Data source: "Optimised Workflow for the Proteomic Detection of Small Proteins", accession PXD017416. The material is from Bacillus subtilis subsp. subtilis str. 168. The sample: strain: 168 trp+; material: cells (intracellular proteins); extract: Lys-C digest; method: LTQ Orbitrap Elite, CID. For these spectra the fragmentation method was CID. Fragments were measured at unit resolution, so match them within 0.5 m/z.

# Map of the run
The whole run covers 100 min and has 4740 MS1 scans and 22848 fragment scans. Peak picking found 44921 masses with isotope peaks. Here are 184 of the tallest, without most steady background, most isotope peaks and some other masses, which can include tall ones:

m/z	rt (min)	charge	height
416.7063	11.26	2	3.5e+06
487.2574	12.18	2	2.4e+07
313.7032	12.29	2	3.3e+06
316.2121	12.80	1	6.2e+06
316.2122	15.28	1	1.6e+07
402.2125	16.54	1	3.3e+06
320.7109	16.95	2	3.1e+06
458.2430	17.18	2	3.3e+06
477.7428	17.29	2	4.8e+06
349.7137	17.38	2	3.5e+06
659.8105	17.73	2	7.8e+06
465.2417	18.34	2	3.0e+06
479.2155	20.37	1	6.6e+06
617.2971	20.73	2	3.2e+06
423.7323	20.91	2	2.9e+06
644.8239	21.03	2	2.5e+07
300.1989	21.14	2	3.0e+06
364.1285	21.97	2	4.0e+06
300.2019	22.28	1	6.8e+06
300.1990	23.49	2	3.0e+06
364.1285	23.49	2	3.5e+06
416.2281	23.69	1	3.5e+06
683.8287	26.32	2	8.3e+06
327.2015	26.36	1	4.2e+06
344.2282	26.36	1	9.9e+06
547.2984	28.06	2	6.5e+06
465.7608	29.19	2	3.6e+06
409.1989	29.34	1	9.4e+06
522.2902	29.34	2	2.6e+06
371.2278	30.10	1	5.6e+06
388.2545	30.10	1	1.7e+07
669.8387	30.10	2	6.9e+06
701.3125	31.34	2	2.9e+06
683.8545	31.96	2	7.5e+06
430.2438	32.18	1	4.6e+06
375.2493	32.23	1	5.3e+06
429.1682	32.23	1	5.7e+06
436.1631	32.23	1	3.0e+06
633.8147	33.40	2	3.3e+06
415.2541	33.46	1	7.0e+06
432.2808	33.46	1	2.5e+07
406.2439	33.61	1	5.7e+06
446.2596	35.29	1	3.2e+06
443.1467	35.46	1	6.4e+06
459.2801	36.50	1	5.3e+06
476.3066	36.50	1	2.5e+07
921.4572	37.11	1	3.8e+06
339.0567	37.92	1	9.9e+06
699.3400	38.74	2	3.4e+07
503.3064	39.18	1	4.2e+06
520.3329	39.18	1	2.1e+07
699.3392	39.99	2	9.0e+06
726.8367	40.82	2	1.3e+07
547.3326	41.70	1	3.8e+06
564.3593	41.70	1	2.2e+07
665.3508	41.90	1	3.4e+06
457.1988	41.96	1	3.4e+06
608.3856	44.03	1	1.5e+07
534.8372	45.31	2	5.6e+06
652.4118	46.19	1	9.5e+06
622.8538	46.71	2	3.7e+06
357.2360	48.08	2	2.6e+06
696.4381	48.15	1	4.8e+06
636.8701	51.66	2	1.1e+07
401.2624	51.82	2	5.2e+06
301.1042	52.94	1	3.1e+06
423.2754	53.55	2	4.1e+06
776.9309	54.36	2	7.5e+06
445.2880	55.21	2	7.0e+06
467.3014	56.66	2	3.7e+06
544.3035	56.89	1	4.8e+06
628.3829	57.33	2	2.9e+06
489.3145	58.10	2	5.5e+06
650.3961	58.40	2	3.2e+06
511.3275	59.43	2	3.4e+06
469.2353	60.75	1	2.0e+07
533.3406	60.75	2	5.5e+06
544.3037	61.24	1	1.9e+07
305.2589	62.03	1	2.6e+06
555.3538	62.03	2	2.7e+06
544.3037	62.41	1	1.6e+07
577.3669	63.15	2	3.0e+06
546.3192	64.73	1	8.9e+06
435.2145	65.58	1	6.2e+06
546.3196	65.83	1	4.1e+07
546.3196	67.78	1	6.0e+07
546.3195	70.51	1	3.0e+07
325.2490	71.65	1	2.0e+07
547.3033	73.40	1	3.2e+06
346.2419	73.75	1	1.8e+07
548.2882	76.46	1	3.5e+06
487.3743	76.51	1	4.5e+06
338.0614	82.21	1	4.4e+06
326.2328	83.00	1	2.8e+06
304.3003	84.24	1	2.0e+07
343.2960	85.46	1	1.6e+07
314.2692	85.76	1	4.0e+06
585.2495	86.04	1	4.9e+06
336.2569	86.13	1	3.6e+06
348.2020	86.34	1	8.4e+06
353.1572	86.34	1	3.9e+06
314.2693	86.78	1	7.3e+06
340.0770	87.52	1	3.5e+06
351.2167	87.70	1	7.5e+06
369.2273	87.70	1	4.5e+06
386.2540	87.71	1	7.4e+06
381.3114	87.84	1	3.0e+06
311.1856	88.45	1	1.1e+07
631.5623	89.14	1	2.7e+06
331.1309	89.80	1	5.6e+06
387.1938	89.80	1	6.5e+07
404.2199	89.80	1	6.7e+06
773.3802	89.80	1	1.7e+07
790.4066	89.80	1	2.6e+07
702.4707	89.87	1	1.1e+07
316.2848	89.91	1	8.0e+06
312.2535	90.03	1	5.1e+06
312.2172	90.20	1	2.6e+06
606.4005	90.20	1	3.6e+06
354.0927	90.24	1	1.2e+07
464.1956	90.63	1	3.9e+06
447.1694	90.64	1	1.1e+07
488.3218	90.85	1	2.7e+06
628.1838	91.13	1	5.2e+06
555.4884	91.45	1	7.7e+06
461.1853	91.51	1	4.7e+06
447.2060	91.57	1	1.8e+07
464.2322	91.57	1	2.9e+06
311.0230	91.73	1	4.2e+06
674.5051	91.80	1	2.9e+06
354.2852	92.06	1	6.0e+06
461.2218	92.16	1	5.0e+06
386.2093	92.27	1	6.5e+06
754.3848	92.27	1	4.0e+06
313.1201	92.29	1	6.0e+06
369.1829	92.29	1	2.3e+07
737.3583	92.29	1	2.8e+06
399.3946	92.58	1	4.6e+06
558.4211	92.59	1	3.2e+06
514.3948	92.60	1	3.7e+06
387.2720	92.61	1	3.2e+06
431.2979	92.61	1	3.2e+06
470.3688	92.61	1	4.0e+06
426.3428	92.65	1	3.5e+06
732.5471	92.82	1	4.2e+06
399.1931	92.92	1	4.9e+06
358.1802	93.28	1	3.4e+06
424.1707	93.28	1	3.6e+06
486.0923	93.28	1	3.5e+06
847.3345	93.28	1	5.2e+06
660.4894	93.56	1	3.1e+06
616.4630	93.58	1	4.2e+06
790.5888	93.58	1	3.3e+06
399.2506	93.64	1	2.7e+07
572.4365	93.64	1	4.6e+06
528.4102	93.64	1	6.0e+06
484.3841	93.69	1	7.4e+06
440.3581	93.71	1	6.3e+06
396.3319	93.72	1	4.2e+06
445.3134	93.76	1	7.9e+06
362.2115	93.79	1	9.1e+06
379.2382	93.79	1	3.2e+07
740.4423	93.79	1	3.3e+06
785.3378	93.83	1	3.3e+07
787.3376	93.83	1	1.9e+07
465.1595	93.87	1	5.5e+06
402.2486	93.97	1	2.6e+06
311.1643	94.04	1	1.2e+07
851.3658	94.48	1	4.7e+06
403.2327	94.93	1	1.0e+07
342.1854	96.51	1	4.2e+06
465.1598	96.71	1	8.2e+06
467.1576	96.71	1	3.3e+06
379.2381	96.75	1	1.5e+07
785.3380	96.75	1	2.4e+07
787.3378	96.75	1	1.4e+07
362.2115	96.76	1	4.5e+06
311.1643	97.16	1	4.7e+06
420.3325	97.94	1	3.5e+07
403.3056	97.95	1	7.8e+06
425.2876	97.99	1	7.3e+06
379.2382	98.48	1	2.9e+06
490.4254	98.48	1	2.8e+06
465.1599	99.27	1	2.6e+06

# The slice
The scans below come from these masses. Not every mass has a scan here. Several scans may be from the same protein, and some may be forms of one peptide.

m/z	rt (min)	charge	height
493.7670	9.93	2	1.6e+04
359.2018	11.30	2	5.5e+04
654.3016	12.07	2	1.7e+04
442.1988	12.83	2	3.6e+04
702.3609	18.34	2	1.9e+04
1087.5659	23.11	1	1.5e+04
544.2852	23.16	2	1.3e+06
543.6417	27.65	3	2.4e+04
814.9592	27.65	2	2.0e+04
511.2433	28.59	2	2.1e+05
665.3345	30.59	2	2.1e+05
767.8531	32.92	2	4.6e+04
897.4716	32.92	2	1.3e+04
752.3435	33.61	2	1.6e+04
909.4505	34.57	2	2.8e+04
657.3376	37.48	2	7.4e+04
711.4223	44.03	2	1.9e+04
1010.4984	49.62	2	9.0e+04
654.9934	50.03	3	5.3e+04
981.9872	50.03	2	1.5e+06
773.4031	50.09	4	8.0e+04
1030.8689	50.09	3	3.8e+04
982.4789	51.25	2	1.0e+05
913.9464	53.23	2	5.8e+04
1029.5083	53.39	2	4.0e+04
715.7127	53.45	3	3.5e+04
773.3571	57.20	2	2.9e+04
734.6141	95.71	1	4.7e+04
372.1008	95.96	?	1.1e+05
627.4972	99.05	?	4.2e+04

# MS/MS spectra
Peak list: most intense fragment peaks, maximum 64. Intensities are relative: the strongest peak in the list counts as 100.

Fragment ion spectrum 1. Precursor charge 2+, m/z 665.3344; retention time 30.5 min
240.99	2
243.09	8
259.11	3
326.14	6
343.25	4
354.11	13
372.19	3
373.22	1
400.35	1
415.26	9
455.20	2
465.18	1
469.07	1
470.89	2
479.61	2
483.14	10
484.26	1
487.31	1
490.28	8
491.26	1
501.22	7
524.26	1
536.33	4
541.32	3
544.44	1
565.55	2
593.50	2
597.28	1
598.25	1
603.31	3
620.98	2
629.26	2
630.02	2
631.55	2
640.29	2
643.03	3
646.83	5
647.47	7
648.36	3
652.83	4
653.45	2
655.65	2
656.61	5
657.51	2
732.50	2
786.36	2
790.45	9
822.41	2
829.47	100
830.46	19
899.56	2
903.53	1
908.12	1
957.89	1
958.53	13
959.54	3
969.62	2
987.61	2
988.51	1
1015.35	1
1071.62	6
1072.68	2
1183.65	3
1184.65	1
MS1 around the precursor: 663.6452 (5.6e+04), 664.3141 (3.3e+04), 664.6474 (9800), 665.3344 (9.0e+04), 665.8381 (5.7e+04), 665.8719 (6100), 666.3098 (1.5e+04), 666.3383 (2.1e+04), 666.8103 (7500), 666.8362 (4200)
Annotated peaks:
343.25 → y3
490.28 → y4
603.31 → y5
829.47 → y7
415.26 → y7++
958.53 → y8
1071.62 → y9
536.33 → y9++
259.11 → b2
372.19 → b3
501.22 → b4
987.61 → b8
326.14 → y3-NH3
354.11 → b3-H2O
483.14 → b4-H2O
484.26 → b4-H2O isotope
491.26 → y4 isotope
830.46 → y7 isotope
988.51 → b8 isotope
1072.68 → y9 isotope
Likeliest peptide: EEIEPEIM(ox)PVK (prob. 99%)
Source protein: Aspartate-semialdehyde dehydrogenase (asd, Q04797)

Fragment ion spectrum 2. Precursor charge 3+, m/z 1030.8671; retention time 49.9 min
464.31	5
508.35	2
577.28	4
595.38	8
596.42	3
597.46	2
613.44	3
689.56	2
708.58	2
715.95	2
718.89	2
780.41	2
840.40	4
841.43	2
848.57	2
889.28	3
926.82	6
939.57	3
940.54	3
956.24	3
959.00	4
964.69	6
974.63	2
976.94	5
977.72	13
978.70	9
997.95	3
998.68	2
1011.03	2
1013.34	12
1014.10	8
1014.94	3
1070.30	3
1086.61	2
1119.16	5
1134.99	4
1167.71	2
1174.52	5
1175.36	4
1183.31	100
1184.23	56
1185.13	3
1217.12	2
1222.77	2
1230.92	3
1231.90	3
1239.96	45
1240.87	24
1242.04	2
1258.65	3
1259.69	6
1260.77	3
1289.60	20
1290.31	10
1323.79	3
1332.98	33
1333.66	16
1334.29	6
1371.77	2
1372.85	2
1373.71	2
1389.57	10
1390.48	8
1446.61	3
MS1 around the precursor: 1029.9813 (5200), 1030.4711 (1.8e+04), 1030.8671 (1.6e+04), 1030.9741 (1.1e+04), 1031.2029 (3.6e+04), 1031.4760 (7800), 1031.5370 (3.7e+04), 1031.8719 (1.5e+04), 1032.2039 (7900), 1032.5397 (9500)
Annotated peaks:
848.57 → y14++
1183.31 → y21++
1289.60 → y23++
1332.98 → y24++
1389.57 → y25++
613.44 → b6
595.38 → b6-H2O
1239.96 → y22++ or b12
596.42 → b6-H2O isotope
Likeliest peptide: VTIISVIPSIDTGVC(cam)DAQTRRFNEEAAK (prob. 90%)
Source protein: Thiol peroxidase (tpx, P80864)

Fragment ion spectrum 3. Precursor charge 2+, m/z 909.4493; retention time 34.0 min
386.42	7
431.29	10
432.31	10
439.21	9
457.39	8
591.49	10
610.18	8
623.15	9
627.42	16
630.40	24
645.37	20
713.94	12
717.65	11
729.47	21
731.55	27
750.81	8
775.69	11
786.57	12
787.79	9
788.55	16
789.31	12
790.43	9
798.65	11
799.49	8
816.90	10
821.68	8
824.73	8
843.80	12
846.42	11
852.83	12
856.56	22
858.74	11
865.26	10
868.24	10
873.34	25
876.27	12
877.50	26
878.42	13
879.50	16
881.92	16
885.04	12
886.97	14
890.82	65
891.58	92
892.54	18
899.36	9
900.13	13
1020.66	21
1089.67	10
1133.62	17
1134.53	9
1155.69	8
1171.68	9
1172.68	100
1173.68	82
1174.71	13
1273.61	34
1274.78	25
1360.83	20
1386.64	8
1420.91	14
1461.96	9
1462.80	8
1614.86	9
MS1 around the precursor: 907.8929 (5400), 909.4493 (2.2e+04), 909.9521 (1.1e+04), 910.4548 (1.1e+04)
Annotated peaks:
432.31 → y3
729.47 → y6
786.57 → y7
873.34 → y8
1020.66 → y9
1133.62 → y10
1420.91 → y13
824.73 → y15++
798.65 → b8
1089.67 → b11
1386.64 → b14
856.56 → y8-NH3
1134.53 → y10 isotope
Likeliest peptide: GIQVGTEIM(ox)SGPEAD(cam)IK (prob. 30%); GIQVGTEIM(ox)SGPEADIK(cam) (prob. 5%); something else (prob. 65%)
Source protein: Large ribosomal subunit protein uL2 (rplB, P42919), if the peptide is right

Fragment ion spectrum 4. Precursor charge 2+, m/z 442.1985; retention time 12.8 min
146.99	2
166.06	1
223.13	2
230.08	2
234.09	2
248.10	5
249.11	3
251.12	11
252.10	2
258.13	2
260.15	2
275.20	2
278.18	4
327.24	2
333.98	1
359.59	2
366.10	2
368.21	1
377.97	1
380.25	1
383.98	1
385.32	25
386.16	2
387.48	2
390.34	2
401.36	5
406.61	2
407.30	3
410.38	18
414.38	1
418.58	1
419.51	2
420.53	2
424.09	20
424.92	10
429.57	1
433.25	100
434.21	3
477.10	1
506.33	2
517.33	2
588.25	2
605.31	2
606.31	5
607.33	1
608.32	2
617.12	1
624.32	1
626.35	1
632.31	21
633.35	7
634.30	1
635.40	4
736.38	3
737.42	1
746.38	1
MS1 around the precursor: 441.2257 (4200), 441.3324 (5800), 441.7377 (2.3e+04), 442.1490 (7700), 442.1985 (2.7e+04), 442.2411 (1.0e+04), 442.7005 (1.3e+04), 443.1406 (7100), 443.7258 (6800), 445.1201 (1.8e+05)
Annotated peaks:
146.99 → y1
278.18 → y2
407.30 → y3
635.40 → y5
736.38 → y6
249.11 → b2
606.31 → b5
588.25 → b5-H2O
433.25 → prec-H2O++
607.33 → b5 isotope
737.42 → y6 isotope
Likeliest peptide: M(ox)TEVEMK (prob. 99%)
Source protein: Putative nitrogen fixation protein YutI (yutI, O32119)

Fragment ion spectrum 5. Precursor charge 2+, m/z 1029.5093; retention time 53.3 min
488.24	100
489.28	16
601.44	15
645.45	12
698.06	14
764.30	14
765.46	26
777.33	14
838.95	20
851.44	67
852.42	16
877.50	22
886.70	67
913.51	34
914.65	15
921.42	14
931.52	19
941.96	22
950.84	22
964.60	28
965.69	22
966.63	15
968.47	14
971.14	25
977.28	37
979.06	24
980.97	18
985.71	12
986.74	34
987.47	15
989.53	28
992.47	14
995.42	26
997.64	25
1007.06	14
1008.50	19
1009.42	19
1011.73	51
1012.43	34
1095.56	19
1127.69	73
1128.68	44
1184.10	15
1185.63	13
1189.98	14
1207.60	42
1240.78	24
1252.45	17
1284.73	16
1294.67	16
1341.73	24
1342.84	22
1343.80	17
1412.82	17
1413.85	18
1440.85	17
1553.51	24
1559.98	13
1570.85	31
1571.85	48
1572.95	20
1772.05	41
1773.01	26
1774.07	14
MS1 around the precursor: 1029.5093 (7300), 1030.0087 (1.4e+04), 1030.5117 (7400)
Annotated peaks:
488.24 → y4
601.44 → y5
764.30 → y6
851.44 → y7
964.60 → y8
1127.69 → y9
1240.78 → y10
1341.73 → y11
1412.82 → y12
1559.98 → y13
1772.05 → y15
886.70 → y15++
950.84 → y16++
979.06 → y17++
931.52 → b9
1207.60 → b11
1294.67 → b12
1570.85 → b14
913.51 → b9-H2O
1440.85 → b13-NH3
489.28 → y4 isotope
852.42 → y7 isotope
914.65 → b9-H2O isotope
1128.68 → y9 isotope
1342.84 → y11 isotope
1413.85 → y12 isotope
1773.01 → y15 isotope
Likeliest peptide: TGQPDFATIYISYIPDEK (prob. 99%)
Source protein: NADPH-dependent 7-cyano-7-deazaguanine reductase (queF, O31678)

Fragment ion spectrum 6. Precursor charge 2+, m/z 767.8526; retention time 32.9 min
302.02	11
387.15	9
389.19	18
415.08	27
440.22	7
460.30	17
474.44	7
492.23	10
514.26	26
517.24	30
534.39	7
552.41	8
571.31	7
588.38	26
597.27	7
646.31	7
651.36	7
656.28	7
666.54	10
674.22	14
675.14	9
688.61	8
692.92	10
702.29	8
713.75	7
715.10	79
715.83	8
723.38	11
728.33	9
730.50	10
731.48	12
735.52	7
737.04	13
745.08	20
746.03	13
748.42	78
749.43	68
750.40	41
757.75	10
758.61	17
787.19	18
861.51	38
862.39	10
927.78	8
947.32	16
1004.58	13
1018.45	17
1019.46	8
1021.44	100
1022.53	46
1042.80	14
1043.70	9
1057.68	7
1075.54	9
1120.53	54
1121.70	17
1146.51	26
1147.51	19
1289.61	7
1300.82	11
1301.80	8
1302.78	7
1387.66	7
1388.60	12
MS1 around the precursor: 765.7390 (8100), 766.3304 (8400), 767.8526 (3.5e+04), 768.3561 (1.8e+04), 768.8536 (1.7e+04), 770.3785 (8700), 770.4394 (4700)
Annotated peaks:
389.19 → y3
460.30 → y4
517.24 → y5
588.38 → y6
748.42 → y7
861.51 → y8
1021.44 → y9
1120.53 → y10
302.02 → b3
415.08 → b4
514.26 → b5
674.22 → b6
947.32 → b8
1018.45 → b9
1075.54 → b10
1146.51 → b11
1388.60 → b13
571.31 → y6-NH3
656.28 → b6-H2O
387.15 → a4
646.31 → a6
862.39 → y8 isotope
1019.46 → b9 isotope
1022.53 → y9 isotope
1121.70 → y10 isotope
1147.51 → b11 isotope
Likeliest peptide: DADIVC(cam)IC(cam)AGANQK (prob. 99%)
Source protein: L-lactate dehydrogenase (ldh, P13714)

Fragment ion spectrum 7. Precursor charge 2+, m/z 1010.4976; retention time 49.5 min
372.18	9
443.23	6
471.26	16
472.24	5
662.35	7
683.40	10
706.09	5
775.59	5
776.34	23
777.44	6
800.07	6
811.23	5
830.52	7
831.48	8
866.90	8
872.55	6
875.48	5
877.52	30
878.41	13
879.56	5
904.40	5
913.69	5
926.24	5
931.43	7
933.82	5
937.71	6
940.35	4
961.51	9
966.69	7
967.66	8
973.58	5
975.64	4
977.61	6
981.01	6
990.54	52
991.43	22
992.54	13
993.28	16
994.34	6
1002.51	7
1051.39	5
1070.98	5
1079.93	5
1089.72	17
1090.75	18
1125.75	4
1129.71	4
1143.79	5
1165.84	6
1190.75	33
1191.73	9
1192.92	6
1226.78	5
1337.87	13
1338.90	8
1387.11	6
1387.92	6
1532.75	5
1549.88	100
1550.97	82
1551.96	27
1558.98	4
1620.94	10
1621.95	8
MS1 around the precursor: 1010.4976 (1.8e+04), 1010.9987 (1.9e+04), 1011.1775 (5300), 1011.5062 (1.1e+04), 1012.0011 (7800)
Annotated peaks:
662.35 → y5
776.34 → y6
877.52 → y7
990.54 → y8
1089.72 → y9
1190.75 → y10
1337.87 → y11
1549.88 → y13
775.59 → y13++
1620.94 → y14
811.23 → y14++
471.26 → b5
683.40 → b7
830.52 → b8
931.43 → b9
1143.79 → b11
1558.98 → b15
973.58 → y8-NH3
1532.75 → y13-NH3
1125.75 → b11-H2O
1226.78 → b12-H2O
372.18 → a4
443.23 → a5
472.24 → b5 isotope
777.44 → y6 isotope
878.41 → y7 isotope
991.43 → y8 isotope
1191.73 → y10 isotope
1338.90 → y11 isotope
1550.97 → y13 isotope
1621.95 → y14 isotope
Likeliest peptide: VGDQAPDFTVLTNSLE(cam)EK (prob. 40%); VGDQAPDFTVLTNSLEE(cam)K (prob. 30%); something else (prob. 30%)
Source protein: Thiol peroxidase (tpx, P80864), if the peptide is right

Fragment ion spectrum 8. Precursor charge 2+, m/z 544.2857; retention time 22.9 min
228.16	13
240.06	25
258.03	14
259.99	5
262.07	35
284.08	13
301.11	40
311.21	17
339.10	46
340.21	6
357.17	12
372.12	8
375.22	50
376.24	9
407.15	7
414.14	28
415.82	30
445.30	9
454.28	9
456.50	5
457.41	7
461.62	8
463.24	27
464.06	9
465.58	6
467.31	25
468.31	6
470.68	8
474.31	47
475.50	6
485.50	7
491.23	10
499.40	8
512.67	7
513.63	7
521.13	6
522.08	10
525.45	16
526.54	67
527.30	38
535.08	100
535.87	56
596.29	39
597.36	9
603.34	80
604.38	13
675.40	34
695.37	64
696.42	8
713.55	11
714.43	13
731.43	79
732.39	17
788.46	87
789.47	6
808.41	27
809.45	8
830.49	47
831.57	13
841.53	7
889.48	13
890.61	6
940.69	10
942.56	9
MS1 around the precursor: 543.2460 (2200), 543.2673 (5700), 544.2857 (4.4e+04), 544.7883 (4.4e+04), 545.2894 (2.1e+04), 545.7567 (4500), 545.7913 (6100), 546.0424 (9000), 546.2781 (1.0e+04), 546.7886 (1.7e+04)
Annotated peaks:
262.07 → y2
375.22 → y3
474.31 → y4
603.34 → y5
731.43 → y6
830.49 → y7
415.82 → y7++
258.03 → b2
357.17 → b3
714.43 → y6-NH3
240.06 → b2-H2O
339.10 → b3-H2O
467.31 → b4-H2O
596.29 → b5-H2O
695.37 → b6-H2O
808.41 → b7-H2O
535.08 → prec-H2O++
376.24 → y3 isotope
475.50 → y4 isotope
597.36 → b5-H2O isotope
604.38 → y5 isotope
732.39 → y6 isotope
831.57 → y7 isotope
Likeliest peptide: EQVQEVLDK (prob. 99%)
Source protein: Putative nitrogen fixation protein YutI (yutI, O32119)

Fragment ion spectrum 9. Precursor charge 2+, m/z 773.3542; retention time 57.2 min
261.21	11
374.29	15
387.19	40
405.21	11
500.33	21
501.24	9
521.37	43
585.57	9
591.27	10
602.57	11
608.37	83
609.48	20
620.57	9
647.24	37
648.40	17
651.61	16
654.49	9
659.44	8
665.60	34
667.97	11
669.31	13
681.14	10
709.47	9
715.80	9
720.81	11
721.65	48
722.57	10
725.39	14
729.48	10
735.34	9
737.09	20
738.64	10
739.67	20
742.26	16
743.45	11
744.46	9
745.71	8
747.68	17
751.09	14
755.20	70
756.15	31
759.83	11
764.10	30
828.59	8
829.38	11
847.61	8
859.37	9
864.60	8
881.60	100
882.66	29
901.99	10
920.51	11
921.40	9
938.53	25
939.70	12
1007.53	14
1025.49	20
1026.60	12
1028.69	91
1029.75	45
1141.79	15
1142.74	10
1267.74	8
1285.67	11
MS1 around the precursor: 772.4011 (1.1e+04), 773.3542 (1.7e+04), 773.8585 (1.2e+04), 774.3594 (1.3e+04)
Annotated peaks:
261.21 → y2
374.29 → y3
521.37 → y4
608.37 → y5
721.65 → y6
881.60 → y7
1028.69 → y8
1141.79 → y9
651.61 → y10++
405.21 → b3
665.60 → b5
938.53 → b7
1025.49 → b8
1285.67 → b10
864.60 → y7-NH3
387.19 → b3-H2O
500.33 → b4-H2O
647.24 → b5-H2O
920.51 → b7-H2O
1007.53 → b8-H2O
1267.74 → b10-H2O
764.10 → prec-H2O++
501.24 → b4-H2O isotope
609.48 → y5 isotope
648.40 → b5-H2O isotope
722.57 → y6 isotope
882.66 → y7 isotope
939.70 → b7 isotope
1026.60 → b8 isotope
1029.75 → y8 isotope
1142.74 → y9 isotope
Likeliest peptide: EDC(cam)LFC(cam)LSFLNK (prob. 99%)
Source protein: Replication initiation control protein YabA (yabA, P37542)

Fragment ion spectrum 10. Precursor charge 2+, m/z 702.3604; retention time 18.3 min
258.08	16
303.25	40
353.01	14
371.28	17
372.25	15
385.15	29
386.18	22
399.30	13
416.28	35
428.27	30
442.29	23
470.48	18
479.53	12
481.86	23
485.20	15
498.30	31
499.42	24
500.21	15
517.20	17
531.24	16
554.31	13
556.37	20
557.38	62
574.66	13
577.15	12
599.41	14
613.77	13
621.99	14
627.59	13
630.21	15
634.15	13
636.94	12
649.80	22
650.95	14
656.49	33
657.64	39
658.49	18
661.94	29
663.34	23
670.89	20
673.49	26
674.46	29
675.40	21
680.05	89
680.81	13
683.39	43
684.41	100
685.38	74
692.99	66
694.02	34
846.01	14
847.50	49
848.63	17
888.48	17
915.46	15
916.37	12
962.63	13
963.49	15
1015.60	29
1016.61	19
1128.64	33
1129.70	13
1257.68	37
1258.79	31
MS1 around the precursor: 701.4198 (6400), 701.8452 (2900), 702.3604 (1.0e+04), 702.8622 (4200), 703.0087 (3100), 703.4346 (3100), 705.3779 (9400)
Annotated peaks:
847.50 → y7
962.63 → y8
481.86 → y8++
442.29 → b3
557.38 → b4
1015.60 → b8
1128.64 → b9
1257.68 → b10
371.28 → y3-H2O
848.63 → y7 isotope
1016.61 → b8 isotope
1129.70 → b9 isotope
1258.79 → b10 isotope
Likeliest peptide: RLD(cam)DTTQQIEK (prob. 60%); RLDD(cam)TTQQIEK (prob. 10%); something else (prob. 30%)
Source protein: Replication initiation control protein YabA (yabA, P37542), if the peptide is right

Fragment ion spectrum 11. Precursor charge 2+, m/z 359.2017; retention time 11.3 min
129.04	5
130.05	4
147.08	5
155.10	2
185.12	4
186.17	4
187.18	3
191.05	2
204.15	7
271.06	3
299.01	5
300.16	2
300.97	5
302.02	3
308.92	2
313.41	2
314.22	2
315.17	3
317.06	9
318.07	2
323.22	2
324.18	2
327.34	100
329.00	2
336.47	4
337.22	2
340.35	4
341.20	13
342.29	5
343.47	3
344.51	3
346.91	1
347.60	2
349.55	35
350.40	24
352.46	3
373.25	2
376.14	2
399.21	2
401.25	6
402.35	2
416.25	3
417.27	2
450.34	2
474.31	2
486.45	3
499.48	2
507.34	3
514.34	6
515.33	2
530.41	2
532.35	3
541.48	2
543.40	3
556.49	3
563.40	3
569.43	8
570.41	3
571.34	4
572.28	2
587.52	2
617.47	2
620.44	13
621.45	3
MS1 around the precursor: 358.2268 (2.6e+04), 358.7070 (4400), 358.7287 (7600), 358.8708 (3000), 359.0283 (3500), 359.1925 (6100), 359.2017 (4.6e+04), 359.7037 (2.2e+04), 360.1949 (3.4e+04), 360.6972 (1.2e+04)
Annotated peaks:
147.08 → y1
204.15 → y2
416.25 → y4
563.40 → y5
620.44 → y6
401.25 → b4
514.34 → b5
571.34 → b6
402.35 → b4 isotope
515.33 → b5 isotope
572.28 → b6 isotope
621.45 → y6 isotope
Likeliest peptide: PGM(ox)VIGK (prob. 99%)
Source protein: Small ribosomal subunit protein uS3 (rpsC, P21465)

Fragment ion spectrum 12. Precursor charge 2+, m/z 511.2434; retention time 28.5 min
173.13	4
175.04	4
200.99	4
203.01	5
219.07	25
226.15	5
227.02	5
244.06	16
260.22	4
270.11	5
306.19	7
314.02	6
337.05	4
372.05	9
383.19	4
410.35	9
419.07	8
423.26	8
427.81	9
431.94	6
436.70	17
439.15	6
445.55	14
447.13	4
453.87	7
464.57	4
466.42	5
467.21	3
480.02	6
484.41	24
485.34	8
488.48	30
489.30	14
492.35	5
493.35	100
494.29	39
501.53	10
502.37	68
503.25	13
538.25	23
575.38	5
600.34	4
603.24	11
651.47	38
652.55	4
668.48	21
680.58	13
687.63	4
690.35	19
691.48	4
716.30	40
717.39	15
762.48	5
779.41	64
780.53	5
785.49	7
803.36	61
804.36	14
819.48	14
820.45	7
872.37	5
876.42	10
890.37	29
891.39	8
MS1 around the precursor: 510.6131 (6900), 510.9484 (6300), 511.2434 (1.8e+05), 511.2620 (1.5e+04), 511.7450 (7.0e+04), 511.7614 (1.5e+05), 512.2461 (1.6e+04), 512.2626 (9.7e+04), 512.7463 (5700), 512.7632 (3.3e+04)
Annotated peaks:
219.07 → y2
306.19 → y3
575.38 → y5
690.35 → y6
819.48 → y7
410.35 → y7++
453.87 → y8++
203.01 → b2
447.13 → b4
603.24 → b5
716.30 → b6
803.36 → b7
890.37 → b8
314.02 → b3-H2O
872.37 → b8-H2O
175.04 → a2
502.37 → prec-H2O++
691.48 → y6 isotope
717.39 → b6 isotope
804.36 → b7 isotope
820.45 → y7 isotope
891.39 → b8 isotope
Likeliest peptide: DSEDRLSSL (prob. 99%)
Source protein: Uncharacterized protein YabR (yabR, P37560)

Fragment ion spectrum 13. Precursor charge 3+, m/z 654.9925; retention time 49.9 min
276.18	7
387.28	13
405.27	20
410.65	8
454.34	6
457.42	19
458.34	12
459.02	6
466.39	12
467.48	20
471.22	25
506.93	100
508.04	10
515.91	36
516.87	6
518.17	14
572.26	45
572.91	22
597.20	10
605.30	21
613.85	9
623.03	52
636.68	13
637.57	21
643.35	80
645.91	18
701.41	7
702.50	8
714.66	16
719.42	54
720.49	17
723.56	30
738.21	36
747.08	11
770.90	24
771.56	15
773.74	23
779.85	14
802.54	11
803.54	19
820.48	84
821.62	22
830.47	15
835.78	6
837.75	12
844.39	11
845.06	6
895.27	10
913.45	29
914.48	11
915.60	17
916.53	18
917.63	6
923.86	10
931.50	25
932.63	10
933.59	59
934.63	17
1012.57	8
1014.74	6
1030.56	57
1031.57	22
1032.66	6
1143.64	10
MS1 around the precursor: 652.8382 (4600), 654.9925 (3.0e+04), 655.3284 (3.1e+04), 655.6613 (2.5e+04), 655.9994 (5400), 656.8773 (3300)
Annotated peaks:
276.18 → y2
405.27 → y3
605.30 → y5
719.42 → y6
820.48 → y7
410.65 → y7++
933.59 → y8
467.48 → y8++
747.08 → y13++
471.22 → b5
830.47 → b8
931.50 → b9
466.39 → b9++
1030.56 → b10
515.91 → b10++
1143.64 → b11
572.26 → b11++
623.03 → b12++
723.56 → b14++
779.85 → b15++
844.39 → b16++
387.28 → y3-H2O
701.41 → y6-H2O
702.50 → y6-NH3
916.53 → y8-NH3
454.34 → b5-NH3
913.45 → b9-H2O
457.42 → b9-H2O++
1012.57 → b10-H2O
506.93 → b10-H2O++
613.85 → b12-H2O++
802.54 → y7-H2O or a8
720.49 → y6 isotope
821.62 → y7 isotope
914.48 → b9-H2O isotope
917.63 → y8-NH3 isotope
934.63 → y8 isotope
1031.57 → b10 isotope
Likeliest peptide: VGDQAPDFTVLTNSLEEK (prob. 99%)
Source protein: Thiol peroxidase (tpx, P80864)

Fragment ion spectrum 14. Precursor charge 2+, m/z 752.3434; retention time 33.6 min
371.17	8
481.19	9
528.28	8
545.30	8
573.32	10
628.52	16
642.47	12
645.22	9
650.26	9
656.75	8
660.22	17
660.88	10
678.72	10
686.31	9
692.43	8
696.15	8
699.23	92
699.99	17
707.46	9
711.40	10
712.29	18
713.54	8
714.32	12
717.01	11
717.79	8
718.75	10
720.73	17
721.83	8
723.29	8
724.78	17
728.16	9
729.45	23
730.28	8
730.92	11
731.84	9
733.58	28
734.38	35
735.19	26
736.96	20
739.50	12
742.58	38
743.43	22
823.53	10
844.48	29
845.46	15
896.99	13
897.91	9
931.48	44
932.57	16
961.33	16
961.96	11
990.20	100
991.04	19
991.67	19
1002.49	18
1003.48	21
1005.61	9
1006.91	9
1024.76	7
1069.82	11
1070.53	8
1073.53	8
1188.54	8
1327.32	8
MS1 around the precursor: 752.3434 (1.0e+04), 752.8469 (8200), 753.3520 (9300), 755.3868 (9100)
Annotated peaks: -
Likeliest peptide: unknown

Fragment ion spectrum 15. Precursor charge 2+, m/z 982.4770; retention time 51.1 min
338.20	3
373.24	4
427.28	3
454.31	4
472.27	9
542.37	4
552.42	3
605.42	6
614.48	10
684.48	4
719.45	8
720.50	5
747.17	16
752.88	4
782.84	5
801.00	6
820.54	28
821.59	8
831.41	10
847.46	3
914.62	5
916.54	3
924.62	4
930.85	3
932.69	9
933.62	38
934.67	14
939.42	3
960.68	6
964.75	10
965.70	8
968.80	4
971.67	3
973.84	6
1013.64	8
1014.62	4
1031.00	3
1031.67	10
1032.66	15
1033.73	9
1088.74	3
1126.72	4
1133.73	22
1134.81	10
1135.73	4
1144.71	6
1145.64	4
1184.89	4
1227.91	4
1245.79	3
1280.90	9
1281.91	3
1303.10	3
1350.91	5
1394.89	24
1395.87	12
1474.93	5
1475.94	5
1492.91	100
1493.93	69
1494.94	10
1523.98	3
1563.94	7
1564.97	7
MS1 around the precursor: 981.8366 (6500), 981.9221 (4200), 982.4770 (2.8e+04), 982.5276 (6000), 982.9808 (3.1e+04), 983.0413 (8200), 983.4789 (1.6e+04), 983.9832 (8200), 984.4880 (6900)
Compared with scan 13, this peptide measures about 0.98 Da heavier. Recurring here: that scan's y5, y6, y7, y8 and y13++.
Annotated peaks:
605.42 → y5
719.45 → y6
820.54 → y7
933.62 → y8
1032.66 → y9
1133.73 → y10
1280.90 → y11
1395.87 → y12
1492.91 → y13
747.17 → y13++
1563.94 → y14
472.27 → b5
684.48 → b7
831.41 → b8
1031.67 → b10
1144.71 → b11
1245.79 → b12
916.54 → y8-NH3
1474.93 → y13-H2O
1475.94 → y13-NH3
454.31 → b5-H2O
552.42 → b6-NH3
914.62 → b9-H2O
1013.64 → b10-H2O
1126.72 → b11-H2O
373.24 → a4
821.59 → y7 isotope
934.67 → y8 isotope
1033.73 → y9 isotope
1134.81 → y10 isotope
1145.64 → b11 isotope
1281.91 → y11 isotope
1493.93 → y13 isotope
1564.97 → y14 isotope
Likeliest peptide: VGDQ(deam)APDFTVLTNSLEEK (prob. 90%)
Source protein: Thiol peroxidase (tpx, P80864)

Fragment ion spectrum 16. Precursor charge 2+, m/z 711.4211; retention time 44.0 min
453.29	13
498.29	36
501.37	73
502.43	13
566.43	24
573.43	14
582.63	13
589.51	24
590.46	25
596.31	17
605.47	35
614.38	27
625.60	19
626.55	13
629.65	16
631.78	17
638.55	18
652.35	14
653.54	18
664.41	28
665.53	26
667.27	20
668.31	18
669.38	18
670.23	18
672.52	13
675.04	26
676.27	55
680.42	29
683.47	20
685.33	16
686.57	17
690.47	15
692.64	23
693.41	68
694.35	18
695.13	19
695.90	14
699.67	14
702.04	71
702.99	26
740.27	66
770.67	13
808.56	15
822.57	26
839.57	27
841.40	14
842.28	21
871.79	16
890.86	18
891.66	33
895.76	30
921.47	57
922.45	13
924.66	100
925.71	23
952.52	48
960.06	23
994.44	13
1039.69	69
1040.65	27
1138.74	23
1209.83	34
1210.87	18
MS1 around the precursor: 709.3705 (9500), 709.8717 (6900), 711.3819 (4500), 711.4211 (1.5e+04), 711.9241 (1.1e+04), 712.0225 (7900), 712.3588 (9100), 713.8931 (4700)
Annotated peaks:
501.37 → y5
614.38 → y6
924.66 → y9
1039.69 → y10
1138.74 → y11
1209.83 → y12
605.47 → y12++
498.29 → b5
808.56 → b8
921.47 → b9
702.04 → prec-H2O++
502.43 → y5 isotope
922.45 → b9 isotope
925.71 → y9 isotope
1040.65 → y10 isotope
1210.87 → y12 isotope
Likeliest peptide: VIAVDPNVIPLGSK (prob. 90%)
Source protein: Cell wall-binding protein YocH (yocH, O34669) (or a close relative)

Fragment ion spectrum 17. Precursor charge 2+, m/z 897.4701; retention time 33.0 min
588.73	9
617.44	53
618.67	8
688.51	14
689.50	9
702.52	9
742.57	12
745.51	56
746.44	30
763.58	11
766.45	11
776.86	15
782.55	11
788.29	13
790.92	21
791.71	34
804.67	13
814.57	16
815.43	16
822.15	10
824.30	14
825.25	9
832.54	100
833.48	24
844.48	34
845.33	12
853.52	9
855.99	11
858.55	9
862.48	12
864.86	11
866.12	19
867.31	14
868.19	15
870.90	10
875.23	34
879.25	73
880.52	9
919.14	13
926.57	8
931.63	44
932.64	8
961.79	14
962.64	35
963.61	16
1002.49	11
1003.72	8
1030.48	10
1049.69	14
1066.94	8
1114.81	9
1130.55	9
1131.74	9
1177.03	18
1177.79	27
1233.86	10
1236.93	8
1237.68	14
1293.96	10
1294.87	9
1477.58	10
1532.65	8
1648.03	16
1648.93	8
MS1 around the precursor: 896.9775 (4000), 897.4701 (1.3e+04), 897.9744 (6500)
Annotated peaks:
617.44 → y6
688.51 → y7
745.51 → y8
832.54 → y9
931.63 → y10
862.48 → b8
961.79 → b9
1233.86 → b13
814.57 → y9-H2O
763.58 → a7
746.44 → y8 isotope
833.48 → y9 isotope
932.64 → y10 isotope
Likeliest peptide: VIVSTYQAVSGAGNEAVK isolated at M+1 (prob. 60%); VIVSTYQAVSGAGN(deam)EAVK (prob. 10%); VIVSTYQ(deam)AVSGAGNEAVK (prob. 10%); something else (prob. 20%)
Source protein: Aspartate-semialdehyde dehydrogenase (asd, Q04797)

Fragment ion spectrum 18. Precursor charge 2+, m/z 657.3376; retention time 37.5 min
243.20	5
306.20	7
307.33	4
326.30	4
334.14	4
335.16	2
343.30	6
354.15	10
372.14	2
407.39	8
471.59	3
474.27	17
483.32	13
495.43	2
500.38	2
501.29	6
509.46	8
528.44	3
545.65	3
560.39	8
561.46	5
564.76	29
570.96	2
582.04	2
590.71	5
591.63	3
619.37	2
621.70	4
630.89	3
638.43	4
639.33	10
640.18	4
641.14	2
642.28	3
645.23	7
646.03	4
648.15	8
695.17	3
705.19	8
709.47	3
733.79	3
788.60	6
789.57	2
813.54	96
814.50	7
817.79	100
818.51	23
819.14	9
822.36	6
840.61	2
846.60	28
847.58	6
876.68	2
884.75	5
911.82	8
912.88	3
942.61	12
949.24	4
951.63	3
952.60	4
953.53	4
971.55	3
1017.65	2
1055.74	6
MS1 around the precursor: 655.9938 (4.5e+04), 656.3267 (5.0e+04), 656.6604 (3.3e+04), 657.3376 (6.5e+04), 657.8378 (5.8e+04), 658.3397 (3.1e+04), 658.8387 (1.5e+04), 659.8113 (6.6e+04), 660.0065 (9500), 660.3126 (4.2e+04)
Relative to scan 1, this peptide measures about 15.99 Da lighter. The peaks in common include that scan's b4 and y3. Moved by the same mass: scan 1's b8 to 971.55, y4 to 474.27, y7 to 813.54, y8 to 942.61, y9 to 1055.74.
Annotated peaks:
343.30 → y3
474.27 → y4
813.54 → y7
942.61 → y8
1055.74 → y9
501.29 → b4
840.61 → b7
971.55 → b8
326.30 → y3-NH3
354.15 → b3-H2O
483.32 → b4-H2O
709.47 → b6-H2O
822.36 → b7-H2O
953.53 → b8-H2O
814.50 → y7 isotope
Likeliest peptide: EEIEPEIMPVK (prob. 99%)
Source protein: Aspartate-semialdehyde dehydrogenase (asd, Q04797)

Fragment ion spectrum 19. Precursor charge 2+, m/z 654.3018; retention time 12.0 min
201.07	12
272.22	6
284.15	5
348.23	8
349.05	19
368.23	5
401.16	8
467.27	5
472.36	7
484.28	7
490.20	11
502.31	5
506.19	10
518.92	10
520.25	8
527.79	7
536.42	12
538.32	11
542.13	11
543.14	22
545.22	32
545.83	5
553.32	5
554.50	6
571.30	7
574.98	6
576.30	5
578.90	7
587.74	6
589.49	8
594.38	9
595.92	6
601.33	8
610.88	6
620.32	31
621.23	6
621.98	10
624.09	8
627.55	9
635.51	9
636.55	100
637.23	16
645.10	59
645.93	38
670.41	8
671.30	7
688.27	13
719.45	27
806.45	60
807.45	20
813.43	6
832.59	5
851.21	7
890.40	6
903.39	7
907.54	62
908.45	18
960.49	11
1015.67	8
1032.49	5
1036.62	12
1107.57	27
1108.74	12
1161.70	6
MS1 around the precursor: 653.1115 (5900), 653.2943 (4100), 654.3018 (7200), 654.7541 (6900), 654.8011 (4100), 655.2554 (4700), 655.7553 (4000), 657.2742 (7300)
Annotated peaks:
506.19 → y4
620.32 → y5
719.45 → y6
806.45 → y7
907.54 → y8
1036.62 → y9
518.92 → y9++
1107.57 → y10
554.50 → y10++
201.07 → b2
272.22 → b3
401.16 → b4
502.31 → b5
688.27 → b7
903.39 → b9
1032.49 → b10
890.40 → y8-NH3
484.28 → b5-H2O
571.30 → b6-H2O
670.41 → b7-H2O
645.10 → prec-H2O++
621.23 → y5 isotope
807.45 → y7 isotope
908.45 → y8 isotope
1108.74 → y10 isotope
Likeliest peptide: AEAETSVNTEEK (prob. 99%)
Source protein: Cell wall-binding protein YocH (yocH, O34669)

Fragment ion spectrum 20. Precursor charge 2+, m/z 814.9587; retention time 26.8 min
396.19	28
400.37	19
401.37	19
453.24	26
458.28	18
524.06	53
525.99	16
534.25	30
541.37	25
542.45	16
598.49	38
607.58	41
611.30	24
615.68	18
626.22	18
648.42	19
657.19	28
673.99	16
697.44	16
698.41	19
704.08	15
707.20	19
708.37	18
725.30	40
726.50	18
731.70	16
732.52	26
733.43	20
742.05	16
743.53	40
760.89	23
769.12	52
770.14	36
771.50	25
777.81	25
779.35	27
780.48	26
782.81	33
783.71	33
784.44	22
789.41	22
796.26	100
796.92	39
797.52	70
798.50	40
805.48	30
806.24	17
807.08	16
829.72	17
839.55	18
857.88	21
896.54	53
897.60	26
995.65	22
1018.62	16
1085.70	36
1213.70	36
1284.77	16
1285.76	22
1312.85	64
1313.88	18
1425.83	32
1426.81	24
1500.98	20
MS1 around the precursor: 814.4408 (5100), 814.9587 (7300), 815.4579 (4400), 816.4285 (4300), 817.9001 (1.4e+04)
Annotated peaks:
615.68 → y6
1018.62 → y11
611.30 → b6
698.41 → b7
1085.70 → b12
1213.70 → b13
607.58 → b13++
1312.85 → b14
1425.83 → b15
805.48 → prec-H2O++
1313.88 → b14 isotope
1426.81 → b15 isotope
Likeliest peptide: GGQLVRSAGTSAQVLGK (prob. 99%)
Source protein: Large ribosomal subunit protein uL2 (rplB, P42919)

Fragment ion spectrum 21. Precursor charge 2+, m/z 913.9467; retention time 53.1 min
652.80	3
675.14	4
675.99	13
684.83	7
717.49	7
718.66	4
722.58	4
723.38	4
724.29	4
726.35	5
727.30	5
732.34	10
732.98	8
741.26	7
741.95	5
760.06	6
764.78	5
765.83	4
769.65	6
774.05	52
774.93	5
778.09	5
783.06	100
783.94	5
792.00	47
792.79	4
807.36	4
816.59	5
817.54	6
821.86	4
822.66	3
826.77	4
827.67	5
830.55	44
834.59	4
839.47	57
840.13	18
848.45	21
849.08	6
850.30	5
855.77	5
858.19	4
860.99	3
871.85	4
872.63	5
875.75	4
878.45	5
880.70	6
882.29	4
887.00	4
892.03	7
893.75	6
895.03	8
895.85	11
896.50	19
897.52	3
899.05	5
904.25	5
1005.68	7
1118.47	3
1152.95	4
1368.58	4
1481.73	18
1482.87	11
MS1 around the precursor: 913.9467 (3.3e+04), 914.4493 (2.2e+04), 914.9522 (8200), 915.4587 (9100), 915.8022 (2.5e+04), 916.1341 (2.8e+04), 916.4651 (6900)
Annotated peaks:
1481.73 → b12
792.00 → b13++
732.34 → b12-H2O++
783.06 → b13-H2O++
675.99 → y11-H2O++ or b11-H2O++
848.45 → b14++ or a7
1482.87 → b12 isotope
Likeliest peptide: TLEDRNFEM(ox)DTLTLL (prob. 98%)
Source protein: Aspartate-semialdehyde dehydrogenase (asd, Q04797)

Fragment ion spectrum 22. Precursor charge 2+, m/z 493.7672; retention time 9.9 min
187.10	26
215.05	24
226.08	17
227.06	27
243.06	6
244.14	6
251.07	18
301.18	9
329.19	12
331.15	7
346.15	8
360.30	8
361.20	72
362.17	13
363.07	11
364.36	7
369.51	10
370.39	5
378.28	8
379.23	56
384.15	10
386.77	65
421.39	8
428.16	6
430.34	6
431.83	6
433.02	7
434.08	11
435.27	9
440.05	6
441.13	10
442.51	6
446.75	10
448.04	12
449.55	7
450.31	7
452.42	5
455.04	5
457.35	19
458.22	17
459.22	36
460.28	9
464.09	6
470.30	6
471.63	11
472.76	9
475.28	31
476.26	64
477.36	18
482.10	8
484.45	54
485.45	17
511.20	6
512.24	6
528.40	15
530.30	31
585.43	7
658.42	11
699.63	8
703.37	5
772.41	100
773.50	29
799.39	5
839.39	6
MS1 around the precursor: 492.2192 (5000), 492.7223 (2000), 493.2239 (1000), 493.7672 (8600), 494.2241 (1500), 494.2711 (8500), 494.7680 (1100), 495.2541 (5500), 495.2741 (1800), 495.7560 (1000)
Annotated peaks:
362.17 → y4
459.22 → y5
530.30 → y6
658.42 → y7
772.41 → y8
386.77 → y8++
215.05 → b2
329.19 → b3
457.35 → b4
528.40 → b5
511.20 → b5-NH3
187.10 → a2
301.18 → a3
484.45 → prec-H2O++
460.28 → y5 isotope
773.50 → y8 isotope
Likeliest peptide: TINQAPAGSK (prob. 99%)
Source protein: Quinolinate synthase (nadA, Q9KWZ1)

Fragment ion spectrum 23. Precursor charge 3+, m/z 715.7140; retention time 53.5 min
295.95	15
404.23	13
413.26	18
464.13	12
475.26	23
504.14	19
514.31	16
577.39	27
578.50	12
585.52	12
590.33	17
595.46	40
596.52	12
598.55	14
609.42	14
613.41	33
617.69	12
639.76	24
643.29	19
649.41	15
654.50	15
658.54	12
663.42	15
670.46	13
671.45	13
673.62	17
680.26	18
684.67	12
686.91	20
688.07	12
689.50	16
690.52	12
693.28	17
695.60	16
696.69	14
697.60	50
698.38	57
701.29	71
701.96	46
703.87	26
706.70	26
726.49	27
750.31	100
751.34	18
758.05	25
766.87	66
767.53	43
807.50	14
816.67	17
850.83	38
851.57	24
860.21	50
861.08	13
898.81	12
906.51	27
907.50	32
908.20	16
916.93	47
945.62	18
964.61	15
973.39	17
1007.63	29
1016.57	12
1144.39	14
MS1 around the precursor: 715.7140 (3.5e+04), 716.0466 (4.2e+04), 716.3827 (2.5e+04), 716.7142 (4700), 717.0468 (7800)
Relative to scan 2, this peptide measures about 945.46 Da lighter. Shared peaks include that scan's b6. Shifted by that mass, divided by the ion's charge: scan 2's y23++ to 816.67 (y15++ here), y24++ to 860.21 (y16++ here), y25++ to 916.93 (y17++ here).
Annotated peaks:
404.23 → y3
475.26 → y4
590.33 → y5
750.31 → y6
906.51 → y8
766.87 → y14++
816.67 → y15++
860.21 → y16++
916.93 → y17++
514.31 → b5
613.41 → b6
726.49 → b7
698.38 → b14++
595.46 → b6-H2O
689.50 → b14-H2O++
596.52 → b6-H2O isotope
751.34 → y6 isotope
Likeliest peptide: VTIISVIPSIDTGVC(cam)DAQTR (prob. 99%)
Source protein: Thiol peroxidase (tpx, P80864)

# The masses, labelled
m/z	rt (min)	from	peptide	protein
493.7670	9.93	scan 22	TINQAPAGSK	nadA
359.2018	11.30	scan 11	PGM(ox)VIGK	rpsC
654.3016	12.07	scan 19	AEAETSVNTEEK	yocH
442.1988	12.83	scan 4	M(ox)TEVEMK	yutI
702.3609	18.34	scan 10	RLD(cam)DTTQQIEK (uncertain)	yabA, if the peptide is right
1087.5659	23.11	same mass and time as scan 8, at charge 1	EQVQEVLDK	yutI
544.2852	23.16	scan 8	EQVQEVLDK	yutI
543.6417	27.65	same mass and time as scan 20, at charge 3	GGQLVRSAGTSAQVLGK	rplB
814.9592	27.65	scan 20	GGQLVRSAGTSAQVLGK	rplB
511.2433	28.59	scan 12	DSEDRLSSL	yabR
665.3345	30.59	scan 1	EEIEPEIM(ox)PVK	asd
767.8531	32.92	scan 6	DADIVC(cam)IC(cam)AGANQK	ldh
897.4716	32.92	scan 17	VIVSTYQAVSGAGNEAVK isolated at M+1 (modification uncertain)	asd
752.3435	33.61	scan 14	not assigned	-
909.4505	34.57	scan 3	GIQVGTEIM(ox)SGPEAD(cam)IK (only a guess)	rplB, if the peptide is right
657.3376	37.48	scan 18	EEIEPEIMPVK	asd
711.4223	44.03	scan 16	VIAVDPNVIPLGSK	yocH (or a close relative)
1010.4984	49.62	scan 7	VGDQAPDFTVLTNSLE(cam)EK (only a guess)	tpx, if the peptide is right
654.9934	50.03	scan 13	VGDQAPDFTVLTNSLEEK	tpx
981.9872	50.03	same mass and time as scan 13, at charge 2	VGDQAPDFTVLTNSLEEK	tpx
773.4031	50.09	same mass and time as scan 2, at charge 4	VTIISVIPSIDTGVC(cam)DAQTRRFNEEAAK	tpx
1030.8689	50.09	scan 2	VTIISVIPSIDTGVC(cam)DAQTRRFNEEAAK	tpx
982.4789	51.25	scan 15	VGDQ(deam)APDFTVLTNSLEEK	tpx
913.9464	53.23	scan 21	TLEDRNFEM(ox)DTLTLL	asd
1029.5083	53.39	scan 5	TGQPDFATIYISYIPDEK	queF
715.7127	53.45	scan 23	VTIISVIPSIDTGVC(cam)DAQTR	tpx
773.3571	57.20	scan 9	EDC(cam)LFC(cam)LSFLNK	yabA
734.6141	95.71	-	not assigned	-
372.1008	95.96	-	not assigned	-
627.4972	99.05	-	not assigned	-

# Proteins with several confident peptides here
- Scans 1, 17, 18 and 21: 3 peptides of Aspartate-semialdehyde dehydrogenase (asd, Q04797). These scans cover residues 23-37, 151-168 and 181-191 of its 346 residues.
- Scans 2, 13, 15 and 23: 3 peptides of Thiol peroxidase (tpx, P80864). These scans cover residues 20-37 and 46-73 of its 167 residues. Scan 7 may belong here too.
- Scans 4 and 8: 2 peptides of Putative nitrogen fixation protein YutI (yutI, O32119). These scans cover residues 34-49 of its 111 residues.
- Scans 16 and 19: 2 peptides of Cell wall-binding protein YocH (yocH, O34669). These scans cover residues 169-180 and 227-240 of its 287 residues. 1 of the peptides could also come from a close relative.